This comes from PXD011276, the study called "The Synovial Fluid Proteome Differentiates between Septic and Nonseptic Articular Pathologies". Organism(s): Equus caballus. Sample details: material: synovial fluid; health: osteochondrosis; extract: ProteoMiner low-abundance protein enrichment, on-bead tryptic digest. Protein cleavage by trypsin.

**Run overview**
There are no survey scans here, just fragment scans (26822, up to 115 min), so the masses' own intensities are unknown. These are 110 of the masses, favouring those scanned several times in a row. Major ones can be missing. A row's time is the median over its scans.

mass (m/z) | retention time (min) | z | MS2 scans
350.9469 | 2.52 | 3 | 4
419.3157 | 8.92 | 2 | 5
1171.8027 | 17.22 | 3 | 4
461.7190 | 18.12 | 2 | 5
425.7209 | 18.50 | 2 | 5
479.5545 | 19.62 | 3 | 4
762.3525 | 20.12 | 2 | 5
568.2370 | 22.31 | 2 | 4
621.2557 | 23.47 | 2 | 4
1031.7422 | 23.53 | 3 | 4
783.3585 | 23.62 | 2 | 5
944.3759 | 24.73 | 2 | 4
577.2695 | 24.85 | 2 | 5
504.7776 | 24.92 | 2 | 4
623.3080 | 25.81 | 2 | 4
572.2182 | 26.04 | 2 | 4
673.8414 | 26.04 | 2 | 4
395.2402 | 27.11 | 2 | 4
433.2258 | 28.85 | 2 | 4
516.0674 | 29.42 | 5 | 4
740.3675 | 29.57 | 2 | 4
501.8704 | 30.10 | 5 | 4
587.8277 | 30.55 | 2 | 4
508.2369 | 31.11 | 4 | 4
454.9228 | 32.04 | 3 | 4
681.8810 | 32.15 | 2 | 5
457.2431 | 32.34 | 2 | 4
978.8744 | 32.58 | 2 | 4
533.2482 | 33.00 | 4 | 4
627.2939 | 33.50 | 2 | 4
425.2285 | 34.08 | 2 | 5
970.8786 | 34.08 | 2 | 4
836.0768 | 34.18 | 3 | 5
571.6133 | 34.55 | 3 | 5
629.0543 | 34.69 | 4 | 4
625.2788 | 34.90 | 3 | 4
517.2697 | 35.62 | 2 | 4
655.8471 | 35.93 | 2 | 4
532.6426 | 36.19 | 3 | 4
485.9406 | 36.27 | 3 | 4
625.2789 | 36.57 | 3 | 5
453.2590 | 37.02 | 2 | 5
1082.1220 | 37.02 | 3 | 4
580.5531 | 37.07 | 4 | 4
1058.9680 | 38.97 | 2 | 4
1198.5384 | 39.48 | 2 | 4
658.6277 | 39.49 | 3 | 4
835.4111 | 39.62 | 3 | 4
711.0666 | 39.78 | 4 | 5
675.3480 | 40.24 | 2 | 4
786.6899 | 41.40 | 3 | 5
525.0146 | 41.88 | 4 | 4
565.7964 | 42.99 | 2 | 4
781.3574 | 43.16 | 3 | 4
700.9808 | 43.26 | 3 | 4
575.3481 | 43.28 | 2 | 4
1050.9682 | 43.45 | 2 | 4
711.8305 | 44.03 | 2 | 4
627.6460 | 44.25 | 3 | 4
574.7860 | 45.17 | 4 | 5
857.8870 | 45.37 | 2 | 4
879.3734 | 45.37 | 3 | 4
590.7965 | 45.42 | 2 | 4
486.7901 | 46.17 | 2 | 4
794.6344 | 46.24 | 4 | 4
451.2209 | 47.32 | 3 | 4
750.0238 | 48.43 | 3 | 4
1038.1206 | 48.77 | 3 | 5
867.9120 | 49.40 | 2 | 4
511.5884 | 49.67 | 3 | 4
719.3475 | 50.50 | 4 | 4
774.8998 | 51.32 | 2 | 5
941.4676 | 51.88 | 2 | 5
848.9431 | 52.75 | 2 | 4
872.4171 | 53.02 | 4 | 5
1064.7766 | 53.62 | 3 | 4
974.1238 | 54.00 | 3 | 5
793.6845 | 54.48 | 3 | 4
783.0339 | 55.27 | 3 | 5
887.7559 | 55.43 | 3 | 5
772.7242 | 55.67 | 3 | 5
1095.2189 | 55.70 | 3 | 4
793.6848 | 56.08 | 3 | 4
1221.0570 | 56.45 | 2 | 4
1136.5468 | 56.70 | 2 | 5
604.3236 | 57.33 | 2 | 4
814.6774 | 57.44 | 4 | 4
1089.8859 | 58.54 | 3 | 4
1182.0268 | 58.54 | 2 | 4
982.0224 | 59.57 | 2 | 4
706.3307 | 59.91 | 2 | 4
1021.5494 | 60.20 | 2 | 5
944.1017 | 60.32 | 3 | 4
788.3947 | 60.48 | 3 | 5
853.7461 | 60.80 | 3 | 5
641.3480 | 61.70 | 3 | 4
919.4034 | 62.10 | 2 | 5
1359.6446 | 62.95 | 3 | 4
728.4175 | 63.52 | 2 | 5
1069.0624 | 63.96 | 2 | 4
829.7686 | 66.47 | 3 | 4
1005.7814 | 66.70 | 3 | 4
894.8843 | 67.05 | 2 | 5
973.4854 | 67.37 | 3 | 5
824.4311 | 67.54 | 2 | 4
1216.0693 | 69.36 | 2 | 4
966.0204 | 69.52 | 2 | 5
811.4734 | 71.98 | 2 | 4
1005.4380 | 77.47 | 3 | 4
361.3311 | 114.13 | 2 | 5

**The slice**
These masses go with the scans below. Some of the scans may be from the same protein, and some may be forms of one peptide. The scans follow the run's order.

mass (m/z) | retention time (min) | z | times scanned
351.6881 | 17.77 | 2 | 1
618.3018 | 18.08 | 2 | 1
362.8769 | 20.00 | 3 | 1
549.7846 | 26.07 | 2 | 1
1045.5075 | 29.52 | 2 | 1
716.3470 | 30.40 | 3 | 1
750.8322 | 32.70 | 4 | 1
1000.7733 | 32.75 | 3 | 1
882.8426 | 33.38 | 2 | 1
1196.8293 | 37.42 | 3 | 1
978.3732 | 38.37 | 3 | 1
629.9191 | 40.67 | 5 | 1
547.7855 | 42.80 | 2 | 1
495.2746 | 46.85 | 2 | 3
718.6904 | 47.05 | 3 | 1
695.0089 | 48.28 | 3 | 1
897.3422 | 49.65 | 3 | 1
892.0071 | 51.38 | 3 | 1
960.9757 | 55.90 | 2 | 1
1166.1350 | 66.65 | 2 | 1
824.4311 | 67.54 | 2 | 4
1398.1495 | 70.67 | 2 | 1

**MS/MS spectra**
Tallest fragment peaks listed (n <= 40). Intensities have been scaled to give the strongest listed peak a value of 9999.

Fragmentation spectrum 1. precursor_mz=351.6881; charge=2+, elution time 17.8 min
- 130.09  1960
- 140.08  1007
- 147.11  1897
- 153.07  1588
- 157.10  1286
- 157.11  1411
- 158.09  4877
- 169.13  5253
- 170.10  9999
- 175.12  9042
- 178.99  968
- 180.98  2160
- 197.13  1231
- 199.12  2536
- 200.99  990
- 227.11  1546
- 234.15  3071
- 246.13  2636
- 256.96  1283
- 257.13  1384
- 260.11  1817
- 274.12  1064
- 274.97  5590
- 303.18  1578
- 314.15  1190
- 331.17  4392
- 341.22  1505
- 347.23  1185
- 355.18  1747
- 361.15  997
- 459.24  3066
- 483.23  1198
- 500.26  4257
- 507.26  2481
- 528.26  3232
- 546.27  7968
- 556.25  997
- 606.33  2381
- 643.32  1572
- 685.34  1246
Leading candidate: RGSASS[-18.0106]R [90%]
Fragment ions: 157.11 = y1-H2O | 158.09 = y1-NH3 | 175.12 = y1 | 227.11 = y2-NH3 | 314.15 = y3-NH3 | 331.17 = y3 | 355.18 = b4-NH3 | 459.24 = b5 | 500.26 = a6 | 528.26 = b6 | 546.27 = y6

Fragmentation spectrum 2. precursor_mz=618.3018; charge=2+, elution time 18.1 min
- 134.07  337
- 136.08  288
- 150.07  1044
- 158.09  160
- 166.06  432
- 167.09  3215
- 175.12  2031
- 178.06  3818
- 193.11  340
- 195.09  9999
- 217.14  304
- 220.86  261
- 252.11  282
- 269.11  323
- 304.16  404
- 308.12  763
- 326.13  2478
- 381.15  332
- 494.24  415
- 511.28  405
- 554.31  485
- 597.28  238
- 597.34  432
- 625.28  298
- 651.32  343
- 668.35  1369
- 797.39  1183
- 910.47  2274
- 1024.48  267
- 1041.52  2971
Leading candidate: GHMLENHIER [99%]
Fragment ions: 158.09 = y1-NH3 | 167.09 = a2 | 175.12 = y1 | 195.09 = b2 | 252.11 = int NH | 269.11 = int HM | 304.16 = y2 | 308.12 = b3-H2O | 326.13 = b3 | 381.15 = int ENH | 494.24 = int LENH | 554.31 = y4 | 651.32 = y5-NH3 | 668.35 = y5 | 797.39 = y6 | 910.47 = y7 | 1024.48 = y8-NH3 | 1041.52 = y8

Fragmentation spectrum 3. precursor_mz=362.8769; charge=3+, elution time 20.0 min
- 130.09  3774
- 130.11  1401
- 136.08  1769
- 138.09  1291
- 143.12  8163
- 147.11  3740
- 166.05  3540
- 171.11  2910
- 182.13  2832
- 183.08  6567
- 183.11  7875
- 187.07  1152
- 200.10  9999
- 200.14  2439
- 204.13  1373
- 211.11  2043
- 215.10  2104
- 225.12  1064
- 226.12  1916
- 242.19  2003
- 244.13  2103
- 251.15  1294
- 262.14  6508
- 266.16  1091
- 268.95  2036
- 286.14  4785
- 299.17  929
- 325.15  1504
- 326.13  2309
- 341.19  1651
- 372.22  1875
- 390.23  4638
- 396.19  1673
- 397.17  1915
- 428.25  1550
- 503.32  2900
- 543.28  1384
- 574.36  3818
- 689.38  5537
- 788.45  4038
Leading candidate: VAQVDALKDK [99%]
Fragment ions: 130.09 = y1-NH3 | 143.12 = a2 | 147.11 = y1 | 171.11 = b2 | 187.07 = int DA | 200.10 = int AQ | 215.10 = int VD | 242.19 = int LK | 244.13 = y2-H2O | 262.14 = y2 | 286.14 = int VDA | 299.17 = b3 | 372.22 = y3-H2O | 390.23 = y3 | 428.25 = int DALK | 503.32 = y4 | 574.36 = y5 | 689.38 = y6 | 788.45 = y7

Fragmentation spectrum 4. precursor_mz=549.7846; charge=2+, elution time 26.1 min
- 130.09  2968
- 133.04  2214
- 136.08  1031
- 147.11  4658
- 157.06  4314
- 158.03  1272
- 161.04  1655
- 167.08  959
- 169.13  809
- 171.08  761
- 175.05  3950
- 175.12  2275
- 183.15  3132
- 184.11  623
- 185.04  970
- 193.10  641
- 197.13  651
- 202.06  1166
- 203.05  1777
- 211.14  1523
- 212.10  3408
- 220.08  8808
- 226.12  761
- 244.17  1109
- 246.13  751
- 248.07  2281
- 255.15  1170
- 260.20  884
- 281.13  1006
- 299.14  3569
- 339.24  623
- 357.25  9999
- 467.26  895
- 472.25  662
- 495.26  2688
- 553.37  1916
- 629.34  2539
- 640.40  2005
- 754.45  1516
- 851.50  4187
Leading candidate: C[+57.0215]SPNSPVPIK [99%]
Fragment ions: 130.09 = y1-NH3 | 133.04 = a1 | 147.11 = y1 | 169.13 = int PV-CO | 183.15 = int PI-CO | 184.11 = int PN-CO | 197.13 = int PV | 211.14 = int PI | 212.10 = int PN | 220.08 = a2 | 248.07 = b2 | 260.20 = y2 | 281.13 = int SPN-H2O | 299.14 = int SPN | 339.24 = y3-H2O | 357.25 = y3 | 495.26 = int PNSPV | 553.37 = y5 | 640.40 = y6 | 754.45 = y7 | 851.50 = y8

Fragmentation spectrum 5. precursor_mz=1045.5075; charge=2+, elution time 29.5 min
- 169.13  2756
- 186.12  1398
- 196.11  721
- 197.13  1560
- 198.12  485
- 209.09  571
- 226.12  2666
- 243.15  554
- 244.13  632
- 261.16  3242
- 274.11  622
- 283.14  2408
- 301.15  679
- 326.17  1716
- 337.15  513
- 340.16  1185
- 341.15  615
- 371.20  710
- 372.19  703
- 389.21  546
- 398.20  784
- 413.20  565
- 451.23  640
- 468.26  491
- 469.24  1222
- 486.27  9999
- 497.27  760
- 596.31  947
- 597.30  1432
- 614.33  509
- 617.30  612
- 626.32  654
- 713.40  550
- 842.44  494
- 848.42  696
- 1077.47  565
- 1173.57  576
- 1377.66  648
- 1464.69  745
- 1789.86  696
Leading candidate: DGKPVESGFTTEEVQPQNK [99%]
Fragment ions: 169.13 = int PV-CO | 186.12 = int GK | 197.13 = int PV | 198.12 = int QP-CO | 226.12 = int QP | 243.15 = y2-H2O | 244.13 = y2-NH3 | 261.16 = y2 | 283.14 = b3-H2O | 301.15 = b3 | 326.17 = int PVE | 340.16 = int PQN | 371.20 = y3-H2O | 372.19 = y3-NH3 | 389.21 = y3 | 398.20 = b4 | 413.20 = int PVES | 468.26 = y4-H2O | 469.24 = y4-NH3 | 486.27 = y4 | 497.27 = b5 | 597.30 = y5-NH3 | 614.33 = y5 | 617.30 = int PVESGF | 626.32 = b6 | 842.44 = y7 | 1173.57 = y10 | 1377.66 = y12 | 1464.69 = y13 | 1789.86 = y16

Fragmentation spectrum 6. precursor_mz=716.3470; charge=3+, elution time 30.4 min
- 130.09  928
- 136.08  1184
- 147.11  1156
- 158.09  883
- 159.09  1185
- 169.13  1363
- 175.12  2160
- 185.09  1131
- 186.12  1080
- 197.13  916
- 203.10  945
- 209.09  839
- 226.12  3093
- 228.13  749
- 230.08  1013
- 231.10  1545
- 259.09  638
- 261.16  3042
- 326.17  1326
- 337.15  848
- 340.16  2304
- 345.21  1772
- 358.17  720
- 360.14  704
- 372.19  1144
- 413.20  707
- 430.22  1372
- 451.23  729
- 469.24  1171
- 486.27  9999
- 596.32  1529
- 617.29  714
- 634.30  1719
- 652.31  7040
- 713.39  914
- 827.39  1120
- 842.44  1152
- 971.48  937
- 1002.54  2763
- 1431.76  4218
Relative to scan 5, the neutral mass is about 57.02 Da heavier. The peaks in common include that scan's y2, y4 and y7. Moved by the same mass: that scan's b3 to 358.17.
Leading candidate: [+57.0215]-DGKPVESGFTTEEVQPQNK [70%]
Fragment ions: 130.09 = y1-NH3 | 147.11 = y1 | 169.13 = int PV-CO | 185.09 = int TT-H2O | 186.12 = int GK | 197.13 = int PV | 203.10 = int TT | 226.12 = int QP | 228.13 = int VQ | 230.08 = b2 | 231.10 = int TE | 259.09 = int EE | 261.16 = y2 | 326.17 = int PVE | 340.16 = b3-H2O | 358.17 = b3 | 360.14 = int TEE | 372.19 = y3-NH3 | 413.20 = int PVES | 469.24 = y4-NH3 | 486.27 = y4 | 617.29 = int PVESGF | 652.31 = y11-NH3 2+ | 713.39 = y6 | 827.39 = b8 | 842.44 = y7 | 971.48 = y8

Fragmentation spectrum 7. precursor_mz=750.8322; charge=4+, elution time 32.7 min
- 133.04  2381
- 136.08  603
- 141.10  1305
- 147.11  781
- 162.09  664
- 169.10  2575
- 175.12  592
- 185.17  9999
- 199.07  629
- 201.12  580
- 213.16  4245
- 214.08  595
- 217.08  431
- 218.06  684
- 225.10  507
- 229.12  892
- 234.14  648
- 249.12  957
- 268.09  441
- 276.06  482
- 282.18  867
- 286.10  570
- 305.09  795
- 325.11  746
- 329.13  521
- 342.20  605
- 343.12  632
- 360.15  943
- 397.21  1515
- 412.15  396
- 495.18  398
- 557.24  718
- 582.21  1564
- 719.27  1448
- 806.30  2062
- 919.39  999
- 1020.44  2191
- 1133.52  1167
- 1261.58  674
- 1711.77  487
Leading candidate: LVESSGC[+57.0215]PALDC[+57.0215]PESHQITLSHSC[+57.0215]C[+57.0215]R [90%]
Fragment ions: 133.04 = immonium C(cam) | 141.10 = int PA-CO | 169.10 = int PA | 175.12 = y1 | 185.17 = a2 | 199.07 = int ES-H2O | 201.12 = int LS | 213.16 = b2 | 217.08 = int ES | 218.06 = int GC[+57.0215] | 225.10 = int SH | 229.12 = int VE | 276.06 = int DC[+57.0215] | 282.18 = int PAL | 305.09 = int SGC[+57.0215] | 329.13 = int C[+57.0215]PA | 342.20 = b3 | 397.21 = int PALD | 495.18 = y3 | 557.24 = int PALDC[+57.0215] | 582.21 = y4 | 719.27 = y5 | 806.30 = y6 | 919.39 = y7 | 1020.44 = y8 | 1133.52 = y9 | 1261.58 = y10 | 1711.77 = y14

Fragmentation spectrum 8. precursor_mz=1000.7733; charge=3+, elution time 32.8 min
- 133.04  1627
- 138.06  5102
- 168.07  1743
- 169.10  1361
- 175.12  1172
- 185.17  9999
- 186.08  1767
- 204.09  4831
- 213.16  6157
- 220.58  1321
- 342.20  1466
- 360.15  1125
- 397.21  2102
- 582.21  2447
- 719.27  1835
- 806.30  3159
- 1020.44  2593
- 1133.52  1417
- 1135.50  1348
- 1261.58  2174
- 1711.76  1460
The same neutral mass as scan 7, at another charge and at about the same time. The peaks in common include that scan's y1, y4, y5, y6, y8, y9, y10 and y14.
Leading candidate: LVESSGC[+57.0215]PALDC[+57.0215]PESHQITLSHSC[+57.0215]C[+57.0215]R [90%]
Fragment ions: 133.04 = immonium C(cam) | 169.10 = int PA | 175.12 = y1 | 185.17 = a2 | 213.16 = b2 | 342.20 = b3 | 397.21 = int PALD | 582.21 = y4 | 719.27 = y5 | 806.30 = y6 | 1020.44 = y8 | 1133.52 = y9 | 1261.58 = y10 | 1711.76 = y14

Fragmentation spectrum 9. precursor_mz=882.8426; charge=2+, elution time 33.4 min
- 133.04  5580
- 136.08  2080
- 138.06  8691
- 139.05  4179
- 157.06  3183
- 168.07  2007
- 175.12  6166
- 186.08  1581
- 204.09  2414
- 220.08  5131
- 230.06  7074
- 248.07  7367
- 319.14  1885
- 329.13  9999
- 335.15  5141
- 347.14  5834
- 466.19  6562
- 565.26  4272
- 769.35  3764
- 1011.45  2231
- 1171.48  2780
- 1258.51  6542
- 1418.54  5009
Leading candidate: C[+57.0215]SVC[+57.0215]SC[+57.0215]QNGFVMC[+57.0215]R [99%]
Fragment ions: 133.04 = a1 | 175.12 = y1 | 220.08 = a2 | 230.06 = b2-H2O | 248.07 = b2 | 319.14 = a3 | 329.13 = b3-H2O | 335.15 = y2 | 347.14 = b3 | 466.19 = y3 | 565.26 = y4 | 769.35 = y6 | 1011.45 = y8 | 1171.48 = y9 | 1258.51 = y10 | 1418.54 = y11

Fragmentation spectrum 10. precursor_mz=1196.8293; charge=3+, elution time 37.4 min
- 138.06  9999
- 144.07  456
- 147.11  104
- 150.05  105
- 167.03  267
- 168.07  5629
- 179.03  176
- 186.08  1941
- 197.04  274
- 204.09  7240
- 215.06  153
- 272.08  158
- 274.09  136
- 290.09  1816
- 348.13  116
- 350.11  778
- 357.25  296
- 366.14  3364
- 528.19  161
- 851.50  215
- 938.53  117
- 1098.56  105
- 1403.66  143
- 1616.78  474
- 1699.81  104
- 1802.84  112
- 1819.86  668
Leading candidate: NVSSMC[+57.0215]SPNSPVPIK, glycosylated (about 1972 Da of glycan, composition uncertain) [90%]
Fragment ions: 138.06 = HexNAc fragment | 144.07 = HexNAc fragment | 147.11 = y1 | 168.07 = HexNAc-2H2O | 186.08 = HexNAc-H2O | 204.09 = HexNAc | 357.25 = y3 | 366.14 = HexHexNAc | 528.19 = Hex2HexNAc | 851.50 = y8 | 938.53 = y9 | 1098.56 = y10 | 1403.66 = y13 | 1616.78 = Y0 | 1819.86 = Y1

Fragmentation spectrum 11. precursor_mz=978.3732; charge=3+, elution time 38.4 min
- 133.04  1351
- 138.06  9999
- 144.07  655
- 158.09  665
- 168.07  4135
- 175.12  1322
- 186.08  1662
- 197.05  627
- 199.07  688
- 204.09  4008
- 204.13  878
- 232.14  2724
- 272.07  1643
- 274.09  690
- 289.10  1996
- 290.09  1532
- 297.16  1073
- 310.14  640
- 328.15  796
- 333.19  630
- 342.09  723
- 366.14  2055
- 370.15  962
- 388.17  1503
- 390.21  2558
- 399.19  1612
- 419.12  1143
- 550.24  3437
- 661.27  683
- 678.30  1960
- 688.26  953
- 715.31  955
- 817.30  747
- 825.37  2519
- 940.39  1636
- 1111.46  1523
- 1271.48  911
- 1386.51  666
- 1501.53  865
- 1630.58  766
Leading candidate: QC[+57.0215]VPTEAC[+57.0215]EEVEDDC[+57.0215]GNDFQC[+57.0215]GTGR [99%]
Fragment ions: 133.04 = immonium C(cam) | 158.09 = y1-NH3 | 175.12 = y1 | 232.14 = y2 | 272.07 = b2-NH3 | 289.10 = b2 | 310.14 = int PTE-H2O | 328.15 = int PTE | 333.19 = y3 | 370.15 = b3-H2O | 388.17 = b3 | 390.21 = y4 | 399.19 = int PTEA | 419.12 = int C[+57.0215]EE | 550.24 = y5 | 661.27 = y6-NH3 | 678.30 = y6 | 688.26 = int PTEAC[+57.0215]E | 715.31 = b6 | 825.37 = y7 | 940.39 = y8 | 1111.46 = y10 | 1271.48 = y11 | 1386.51 = y12 | 1501.53 = y13 | 1630.58 = y14

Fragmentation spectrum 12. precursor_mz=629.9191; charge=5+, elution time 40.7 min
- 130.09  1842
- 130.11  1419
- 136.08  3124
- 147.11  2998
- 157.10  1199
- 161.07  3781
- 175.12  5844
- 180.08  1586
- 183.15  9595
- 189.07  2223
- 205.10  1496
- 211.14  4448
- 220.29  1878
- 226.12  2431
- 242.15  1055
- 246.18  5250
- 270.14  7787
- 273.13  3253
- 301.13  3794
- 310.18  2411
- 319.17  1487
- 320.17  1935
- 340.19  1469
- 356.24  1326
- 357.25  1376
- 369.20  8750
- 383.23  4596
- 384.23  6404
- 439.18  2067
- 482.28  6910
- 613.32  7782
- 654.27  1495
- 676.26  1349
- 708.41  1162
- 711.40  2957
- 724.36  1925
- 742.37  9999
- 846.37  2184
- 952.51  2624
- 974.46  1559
Leading candidate: GMEDKDGLKPIIDKPPEDSQPLEMLGHR [90%]
Fragment ions: 161.07 = a2 | 175.12 = y1 | 183.15 = int PI-CO | 189.07 = b2 | 211.14 = int PI | 226.12 = int QP | 340.19 = int PLE | 369.20 = y3 | 439.18 = int PPED | 482.28 = y4 | 613.32 = y5 | 654.27 = int PPEDSQ | 676.26 = b6 | 724.36 = y6-H2O | 742.37 = y6 | 846.37 = b8 | 952.51 = y8 | 974.46 = b9

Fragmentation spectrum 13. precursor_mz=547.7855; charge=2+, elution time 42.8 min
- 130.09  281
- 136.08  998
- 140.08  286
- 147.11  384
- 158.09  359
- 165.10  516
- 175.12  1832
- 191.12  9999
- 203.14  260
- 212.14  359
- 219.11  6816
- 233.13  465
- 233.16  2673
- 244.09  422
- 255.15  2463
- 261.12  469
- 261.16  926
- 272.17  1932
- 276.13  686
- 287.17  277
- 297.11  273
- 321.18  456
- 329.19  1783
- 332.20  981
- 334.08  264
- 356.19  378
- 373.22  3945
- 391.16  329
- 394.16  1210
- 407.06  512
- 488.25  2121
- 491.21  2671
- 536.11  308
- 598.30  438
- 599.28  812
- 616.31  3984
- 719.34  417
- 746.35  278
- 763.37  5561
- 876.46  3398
Leading candidate: AFLFQDTPR [99%]
Fragment ions: 158.09 = y1-NH3 | 175.12 = y1 | 191.12 = a2 | 219.11 = b2 | 233.16 = int FL-CO | 244.09 = int QD | 255.15 = y2-NH3 | 261.16 = int FL | 272.17 = y2 | 276.13 = int FQ | 332.20 = b3 | 356.19 = y3-NH3 | 373.22 = y3 | 391.16 = int FQD | 488.25 = y4 | 598.30 = y5-H2O | 599.28 = y5-NH3 | 616.31 = y5 | 746.35 = y6-NH3 | 763.37 = y6 | 876.46 = y7

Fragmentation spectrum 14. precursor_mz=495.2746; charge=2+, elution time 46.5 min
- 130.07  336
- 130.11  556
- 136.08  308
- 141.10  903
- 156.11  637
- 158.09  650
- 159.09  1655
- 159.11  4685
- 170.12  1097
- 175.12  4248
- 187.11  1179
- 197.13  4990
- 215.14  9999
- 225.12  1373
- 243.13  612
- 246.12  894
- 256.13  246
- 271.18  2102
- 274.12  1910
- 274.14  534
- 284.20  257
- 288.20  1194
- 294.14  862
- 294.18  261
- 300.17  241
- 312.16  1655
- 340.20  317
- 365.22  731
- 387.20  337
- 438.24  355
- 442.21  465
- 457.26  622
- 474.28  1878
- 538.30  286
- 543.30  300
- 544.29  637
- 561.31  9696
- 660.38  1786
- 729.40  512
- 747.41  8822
Leading candidate: EISVSWLR [99%]
Fragment ions: 158.09 = y1-NH3 | 159.09 = immonium W | 159.11 = int SV-CO | 175.12 = y1 | 187.11 = int SV | 215.14 = a2 | 225.12 = b2-H2O | 243.13 = b2 | 246.12 = int SW-CO | 256.13 = int SVS-H2O | 271.18 = y2-NH3 | 274.12 = int SW | 274.14 = int SVS | 288.20 = y2 | 300.17 = int WL | 312.16 = b3-H2O | 387.20 = int SWL | 457.26 = y3-NH3 | 474.28 = y3 | 543.30 = y4-H2O | 544.29 = y4-NH3 | 561.31 = y4 | 660.38 = y5 | 729.40 = y6-H2O | 747.41 = y6

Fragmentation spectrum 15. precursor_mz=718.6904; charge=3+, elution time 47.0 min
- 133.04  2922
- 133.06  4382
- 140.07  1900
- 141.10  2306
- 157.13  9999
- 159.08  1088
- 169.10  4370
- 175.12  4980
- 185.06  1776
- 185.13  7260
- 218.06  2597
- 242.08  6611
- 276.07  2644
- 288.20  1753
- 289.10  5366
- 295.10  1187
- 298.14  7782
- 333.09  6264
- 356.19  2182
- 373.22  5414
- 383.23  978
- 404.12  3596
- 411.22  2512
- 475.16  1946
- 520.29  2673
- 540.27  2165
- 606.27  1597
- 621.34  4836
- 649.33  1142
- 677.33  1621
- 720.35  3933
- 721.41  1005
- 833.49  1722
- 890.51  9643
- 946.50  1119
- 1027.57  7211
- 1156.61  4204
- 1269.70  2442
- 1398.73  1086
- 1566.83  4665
Leading candidate: IADC[+57.0215]GAPAELEHGLVTFPTR [90%]
Fragment ions: 133.04 = immonium C(cam) | 141.10 = int AP-CO | 157.13 = a2 | 169.10 = int AP | 175.12 = y1 | 185.13 = b2 | 218.06 = int C[+57.0215]G | 276.07 = int DC[+57.0215] | 289.10 = int C[+57.0215]GA | 298.14 = int PAE | 333.09 = int DC[+57.0215]G | 356.19 = y3-NH3 | 373.22 = y3 | 404.12 = int ADC[+57.0215]G | 411.22 = int PAEL | 520.29 = y4 | 540.27 = int PAELE | 621.34 = y5 | 677.33 = int PAELEH | 833.49 = y7 | 890.51 = y8 | 1027.57 = y9 | 1156.61 = y10 | 1269.70 = y11 | 1398.73 = y12 | 1566.83 = y14

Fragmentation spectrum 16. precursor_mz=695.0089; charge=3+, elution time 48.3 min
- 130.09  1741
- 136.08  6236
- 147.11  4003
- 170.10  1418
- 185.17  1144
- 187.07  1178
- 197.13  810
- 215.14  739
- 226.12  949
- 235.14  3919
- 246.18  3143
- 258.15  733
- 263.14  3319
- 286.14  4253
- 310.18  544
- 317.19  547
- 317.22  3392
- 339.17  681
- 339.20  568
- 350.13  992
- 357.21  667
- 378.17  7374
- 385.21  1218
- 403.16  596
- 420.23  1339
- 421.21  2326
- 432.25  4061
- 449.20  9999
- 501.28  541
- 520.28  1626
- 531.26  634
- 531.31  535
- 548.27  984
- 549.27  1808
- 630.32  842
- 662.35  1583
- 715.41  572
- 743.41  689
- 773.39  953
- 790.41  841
Leading candidate: VLKDDVEMDTFQIEC[+57.0215]LK [90%]
Fragment ions: 130.09 = y1-NH3 | 147.11 = y1 | 185.17 = a2 | 420.23 = y3 | 531.26 = y4-H2O | 549.27 = y4 | 662.35 = y5 | 773.39 = y6-NH3 | 790.41 = y6

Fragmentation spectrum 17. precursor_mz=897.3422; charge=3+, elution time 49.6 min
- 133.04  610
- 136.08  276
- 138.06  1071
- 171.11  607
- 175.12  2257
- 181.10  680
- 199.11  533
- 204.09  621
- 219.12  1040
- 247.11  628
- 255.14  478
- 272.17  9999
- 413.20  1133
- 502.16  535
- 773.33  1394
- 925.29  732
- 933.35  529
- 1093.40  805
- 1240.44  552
Leading candidate: M[+15.9949]VC[+57.0215]DC[+57.0215]ENPTVDLFC[+57.0215]C[+57.0215]PEC[+57.0215]DPR [90%]
Fragment ions: 133.04 = immonium C(cam) | 171.11 = int PT-CO | 175.12 = y1 | 181.10 = int PT-H2O | 199.11 = int PT | 219.12 = a2 | 247.11 = b2 | 255.14 = y2-NH3 | 272.17 = y2 | 413.20 = int PTVD | 502.16 = int PEC[+57.0215]D | 773.33 = y6 | 925.29 = b7 | 933.35 = y7 | 1240.44 = y9

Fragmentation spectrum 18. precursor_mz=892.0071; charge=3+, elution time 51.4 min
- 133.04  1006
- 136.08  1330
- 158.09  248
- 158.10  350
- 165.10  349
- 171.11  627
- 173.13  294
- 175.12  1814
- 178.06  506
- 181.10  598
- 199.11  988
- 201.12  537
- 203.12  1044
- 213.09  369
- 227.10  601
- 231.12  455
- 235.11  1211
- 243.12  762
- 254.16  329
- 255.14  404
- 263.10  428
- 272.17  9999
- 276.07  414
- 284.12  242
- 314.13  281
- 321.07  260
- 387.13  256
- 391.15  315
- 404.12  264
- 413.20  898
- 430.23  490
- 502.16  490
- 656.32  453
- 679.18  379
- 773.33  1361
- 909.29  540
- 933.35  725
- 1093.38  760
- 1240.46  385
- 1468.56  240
Compared with scan 17, the neutral mass is about 16.01 Da lighter. The peaks in common include that scan's y1, y2, y6, y7 and y9. Moved by the same mass: that scan's b7 to 909.29.
Leading candidate: MVC[+57.0215]DC[+57.0215]ENPTVDLFC[+57.0215]C[+57.0215]PEC[+57.0215]DPR [90%]
Fragment ions: 133.04 = immonium C(cam) | 158.09 = y1-NH3 | 171.11 = int PT-CO | 173.13 = int TV-CO | 175.12 = y1 | 181.10 = int PT-H2O | 199.11 = int PT | 201.12 = int TV | 203.12 = a2 | 213.09 = int DP | 227.10 = int PE | 231.12 = b2 | 254.16 = y2-H2O | 255.14 = y2-NH3 | 272.17 = y2 | 276.07 = int C[+57.0215]D | 321.07 = int C[+57.0215]C[+57.0215] | 387.13 = int C[+57.0215]PE | 391.15 = b3 | 404.12 = int C[+57.0215]EN | 413.20 = int PTVD | 502.16 = int PEC[+57.0215]D | 773.33 = y6 | 909.29 = b7 | 933.35 = y7 | 1093.38 = y8 | 1240.46 = y9 | 1468.56 = y11

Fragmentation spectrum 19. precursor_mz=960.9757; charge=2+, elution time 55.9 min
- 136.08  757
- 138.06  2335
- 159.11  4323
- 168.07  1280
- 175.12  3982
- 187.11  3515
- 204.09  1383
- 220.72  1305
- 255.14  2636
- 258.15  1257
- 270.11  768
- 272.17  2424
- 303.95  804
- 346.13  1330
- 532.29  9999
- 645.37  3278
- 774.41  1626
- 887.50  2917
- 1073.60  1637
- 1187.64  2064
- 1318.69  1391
Leading candidate: SVASEEMNSVLEIPYPR [99%]
Fragment ions: 136.08 = immonium Y | 159.11 = a2 | 175.12 = y1 | 187.11 = b2 | 255.14 = y2-NH3 | 258.15 = b3 | 272.17 = y2 | 346.13 = int SEE | 532.29 = y4 | 645.37 = y5 | 774.41 = y6 | 887.50 = y7 | 1073.60 = y9 | 1187.64 = y10 | 1318.69 = y11

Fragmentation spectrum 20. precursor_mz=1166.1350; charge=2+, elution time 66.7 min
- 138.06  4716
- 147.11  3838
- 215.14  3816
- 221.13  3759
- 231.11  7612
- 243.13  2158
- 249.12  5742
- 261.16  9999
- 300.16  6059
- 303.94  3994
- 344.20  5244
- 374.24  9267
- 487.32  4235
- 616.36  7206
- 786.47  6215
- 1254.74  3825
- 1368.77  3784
Leading candidate: FTLEGSTNLNGGLLQGIEILNK [90%]
Fragment ions: 147.11 = y1 | 215.14 = int TL | 221.13 = a2 | 231.11 = b2-H2O | 243.13 = int LE | 249.12 = b2 | 261.16 = y2 | 300.16 = int LEG | 344.20 = b3-H2O | 374.24 = y3 | 487.32 = y4 | 616.36 = y5 | 786.47 = y7 | 1254.74 = y12 | 1368.77 = y13

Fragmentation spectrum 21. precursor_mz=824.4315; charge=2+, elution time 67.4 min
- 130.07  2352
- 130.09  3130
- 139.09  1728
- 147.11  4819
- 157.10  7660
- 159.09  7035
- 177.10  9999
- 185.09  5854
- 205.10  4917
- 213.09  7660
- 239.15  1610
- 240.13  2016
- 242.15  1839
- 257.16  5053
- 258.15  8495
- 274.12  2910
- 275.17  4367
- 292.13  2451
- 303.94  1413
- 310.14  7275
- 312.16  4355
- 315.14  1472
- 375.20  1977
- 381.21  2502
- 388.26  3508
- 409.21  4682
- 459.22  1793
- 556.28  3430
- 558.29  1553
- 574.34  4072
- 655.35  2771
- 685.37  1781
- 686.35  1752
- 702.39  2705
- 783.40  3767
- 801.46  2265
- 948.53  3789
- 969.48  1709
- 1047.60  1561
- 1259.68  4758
Leading candidate: GFSPPDVFVQWLQK [99%]
Fragment ions: 130.09 = y1-NH3 | 147.11 = y1 | 157.10 = int SP-CO | 159.09 = immonium W | 177.10 = a2 | 185.09 = int SP | 205.10 = b2 | 213.09 = int PD | 242.15 = int LQ | 257.16 = y2-H2O | 258.15 = y2-NH3 | 274.12 = b3-H2O | 275.17 = y2 | 292.13 = b3 | 310.14 = int PPD | 312.16 = int PDV | 315.14 = int QW | 375.20 = int FVQ | 388.26 = y3 | 409.21 = int PPDV | 459.22 = int PDVF | 556.28 = int PPDVF | 558.29 = int PDVFV | 574.34 = y4 | 655.35 = int PPDVFV | 685.37 = y5-NH3 | 686.35 = int PDVFVQ | 702.39 = y5 | 801.46 = y6 | 948.53 = y7 | 1047.60 = y8 | 1259.68 = y10

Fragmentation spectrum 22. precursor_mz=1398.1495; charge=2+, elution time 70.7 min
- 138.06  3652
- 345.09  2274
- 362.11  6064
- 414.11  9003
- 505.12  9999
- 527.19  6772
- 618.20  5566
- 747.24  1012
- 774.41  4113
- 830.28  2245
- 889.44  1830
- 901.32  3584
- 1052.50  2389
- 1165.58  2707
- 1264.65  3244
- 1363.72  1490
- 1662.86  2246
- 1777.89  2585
Leading candidate: C[+57.0215]SN[-17.0265]C[+57.0215]LETAVDGELVVLYDVNREEK [75%]
Fragment ions: 345.09 = b3 | 505.12 = b4 | 618.20 = b5 | 747.24 = b6 | 774.41 = y6 | 830.28 = b7-H2O | 889.44 = y7 | 901.32 = b8-H2O | 1052.50 = y8 | 1165.58 = y9 | 1264.65 = y10 | 1363.72 = y11 | 1662.86 = y14 | 1777.89 = y15

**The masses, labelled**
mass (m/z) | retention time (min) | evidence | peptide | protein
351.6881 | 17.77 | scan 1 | RGSASS[-18.0106]R | GAPDH
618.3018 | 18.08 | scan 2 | GHMLENHIER | ITIH1
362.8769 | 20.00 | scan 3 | VAQVDALKDK | CYTL1
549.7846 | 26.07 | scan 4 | C[+57.0215]SPNSPVPIK | IGHM
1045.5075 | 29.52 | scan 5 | DGKPVESGFTTEEVQPQNK | IGHM
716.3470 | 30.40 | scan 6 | [+57.0215]-DGKPVESGFTTEEVQPQNK (uncertain) | IGHM, if the peptide is right
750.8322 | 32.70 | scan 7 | LVESSGC[+57.0215]PALDC[+57.0215]PESHQITLSHSC[+57.0215]C[+57.0215]R | NELL2
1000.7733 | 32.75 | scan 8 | LVESSGC[+57.0215]PALDC[+57.0215]PESHQITLSHSC[+57.0215]C[+57.0215]R | NELL2
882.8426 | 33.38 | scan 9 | C[+57.0215]SVC[+57.0215]SC[+57.0215]QNGFVMC[+57.0215]R | NELL2
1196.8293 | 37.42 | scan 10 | NVSSMC[+57.0215]SPNSPVPIK with an N-glycan of about 1972 Da, composition not settled | IGHM
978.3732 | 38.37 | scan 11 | QC[+57.0215]VPTEAC[+57.0215]EEVEDDC[+57.0215]GNDFQC[+57.0215]GTGR | C9
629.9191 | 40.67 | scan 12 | GMEDKDGLKPIIDKPPEDSQPLEMLGHR | ITIH1
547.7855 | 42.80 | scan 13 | AFLFQDTPR | NELL2
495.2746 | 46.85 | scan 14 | EISVSWLR | IGHM
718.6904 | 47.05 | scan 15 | IADC[+57.0215]GAPAELEHGLVTFPTR | MASP1
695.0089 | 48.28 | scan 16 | VLKDDVEMDTFQIEC[+57.0215]LK | MASP1
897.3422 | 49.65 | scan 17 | M[+15.9949]VC[+57.0215]DC[+57.0215]ENPTVDLFC[+57.0215]C[+57.0215]PEC[+57.0215]DPR | NELL2
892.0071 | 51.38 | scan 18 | MVC[+57.0215]DC[+57.0215]ENPTVDLFC[+57.0215]C[+57.0215]PEC[+57.0215]DPR | NELL2
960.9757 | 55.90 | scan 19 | SVASEEMNSVLEIPYPR | CRTAC1
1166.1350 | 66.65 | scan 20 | FTLEGSTNLNGGLLQGIEILNK | ITIH1
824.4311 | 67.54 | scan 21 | GFSPPDVFVQWLQK | IGHM
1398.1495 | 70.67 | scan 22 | C[+57.0215]SN[-17.0265]C[+57.0215]LETAVDGELVVLYDVNREEK (uncertain) | ITIH2, if the peptide is right

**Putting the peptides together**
- Scans 2, 12 and 20: 3 peptides of Inter-alpha-trypsin inhibitor heavy chain H1 (ITIH1, A0A9L0S1S1). These scans cover residues 361-382, 554-563 and 612-639 of its 908 residues.
- Scans 4, 5, 10, 14 and 21: 5 peptides of Ig mu chain C region (IGHM, A0A3Q2H908). These scans cover residues 270-296, 336-350 and 482-495 of its 601 residues. Scan 6 may belong here too.
- Scans 7, 8, 9, 13, 17 and 18: 4 peptides of Protein kinase C-binding protein NELL2 (NELL2, A0A3Q2I2D6). These scans cover residues 108-116, 419-444, 711-724 and 726-746 of its 867 residues.
- Scans 15 and 16: 2 peptides of Complement C1s subcomponent (MASP1, A0A3Q2LEZ9). These scans cover residues 400-416 and 429-448 of its 793 residues.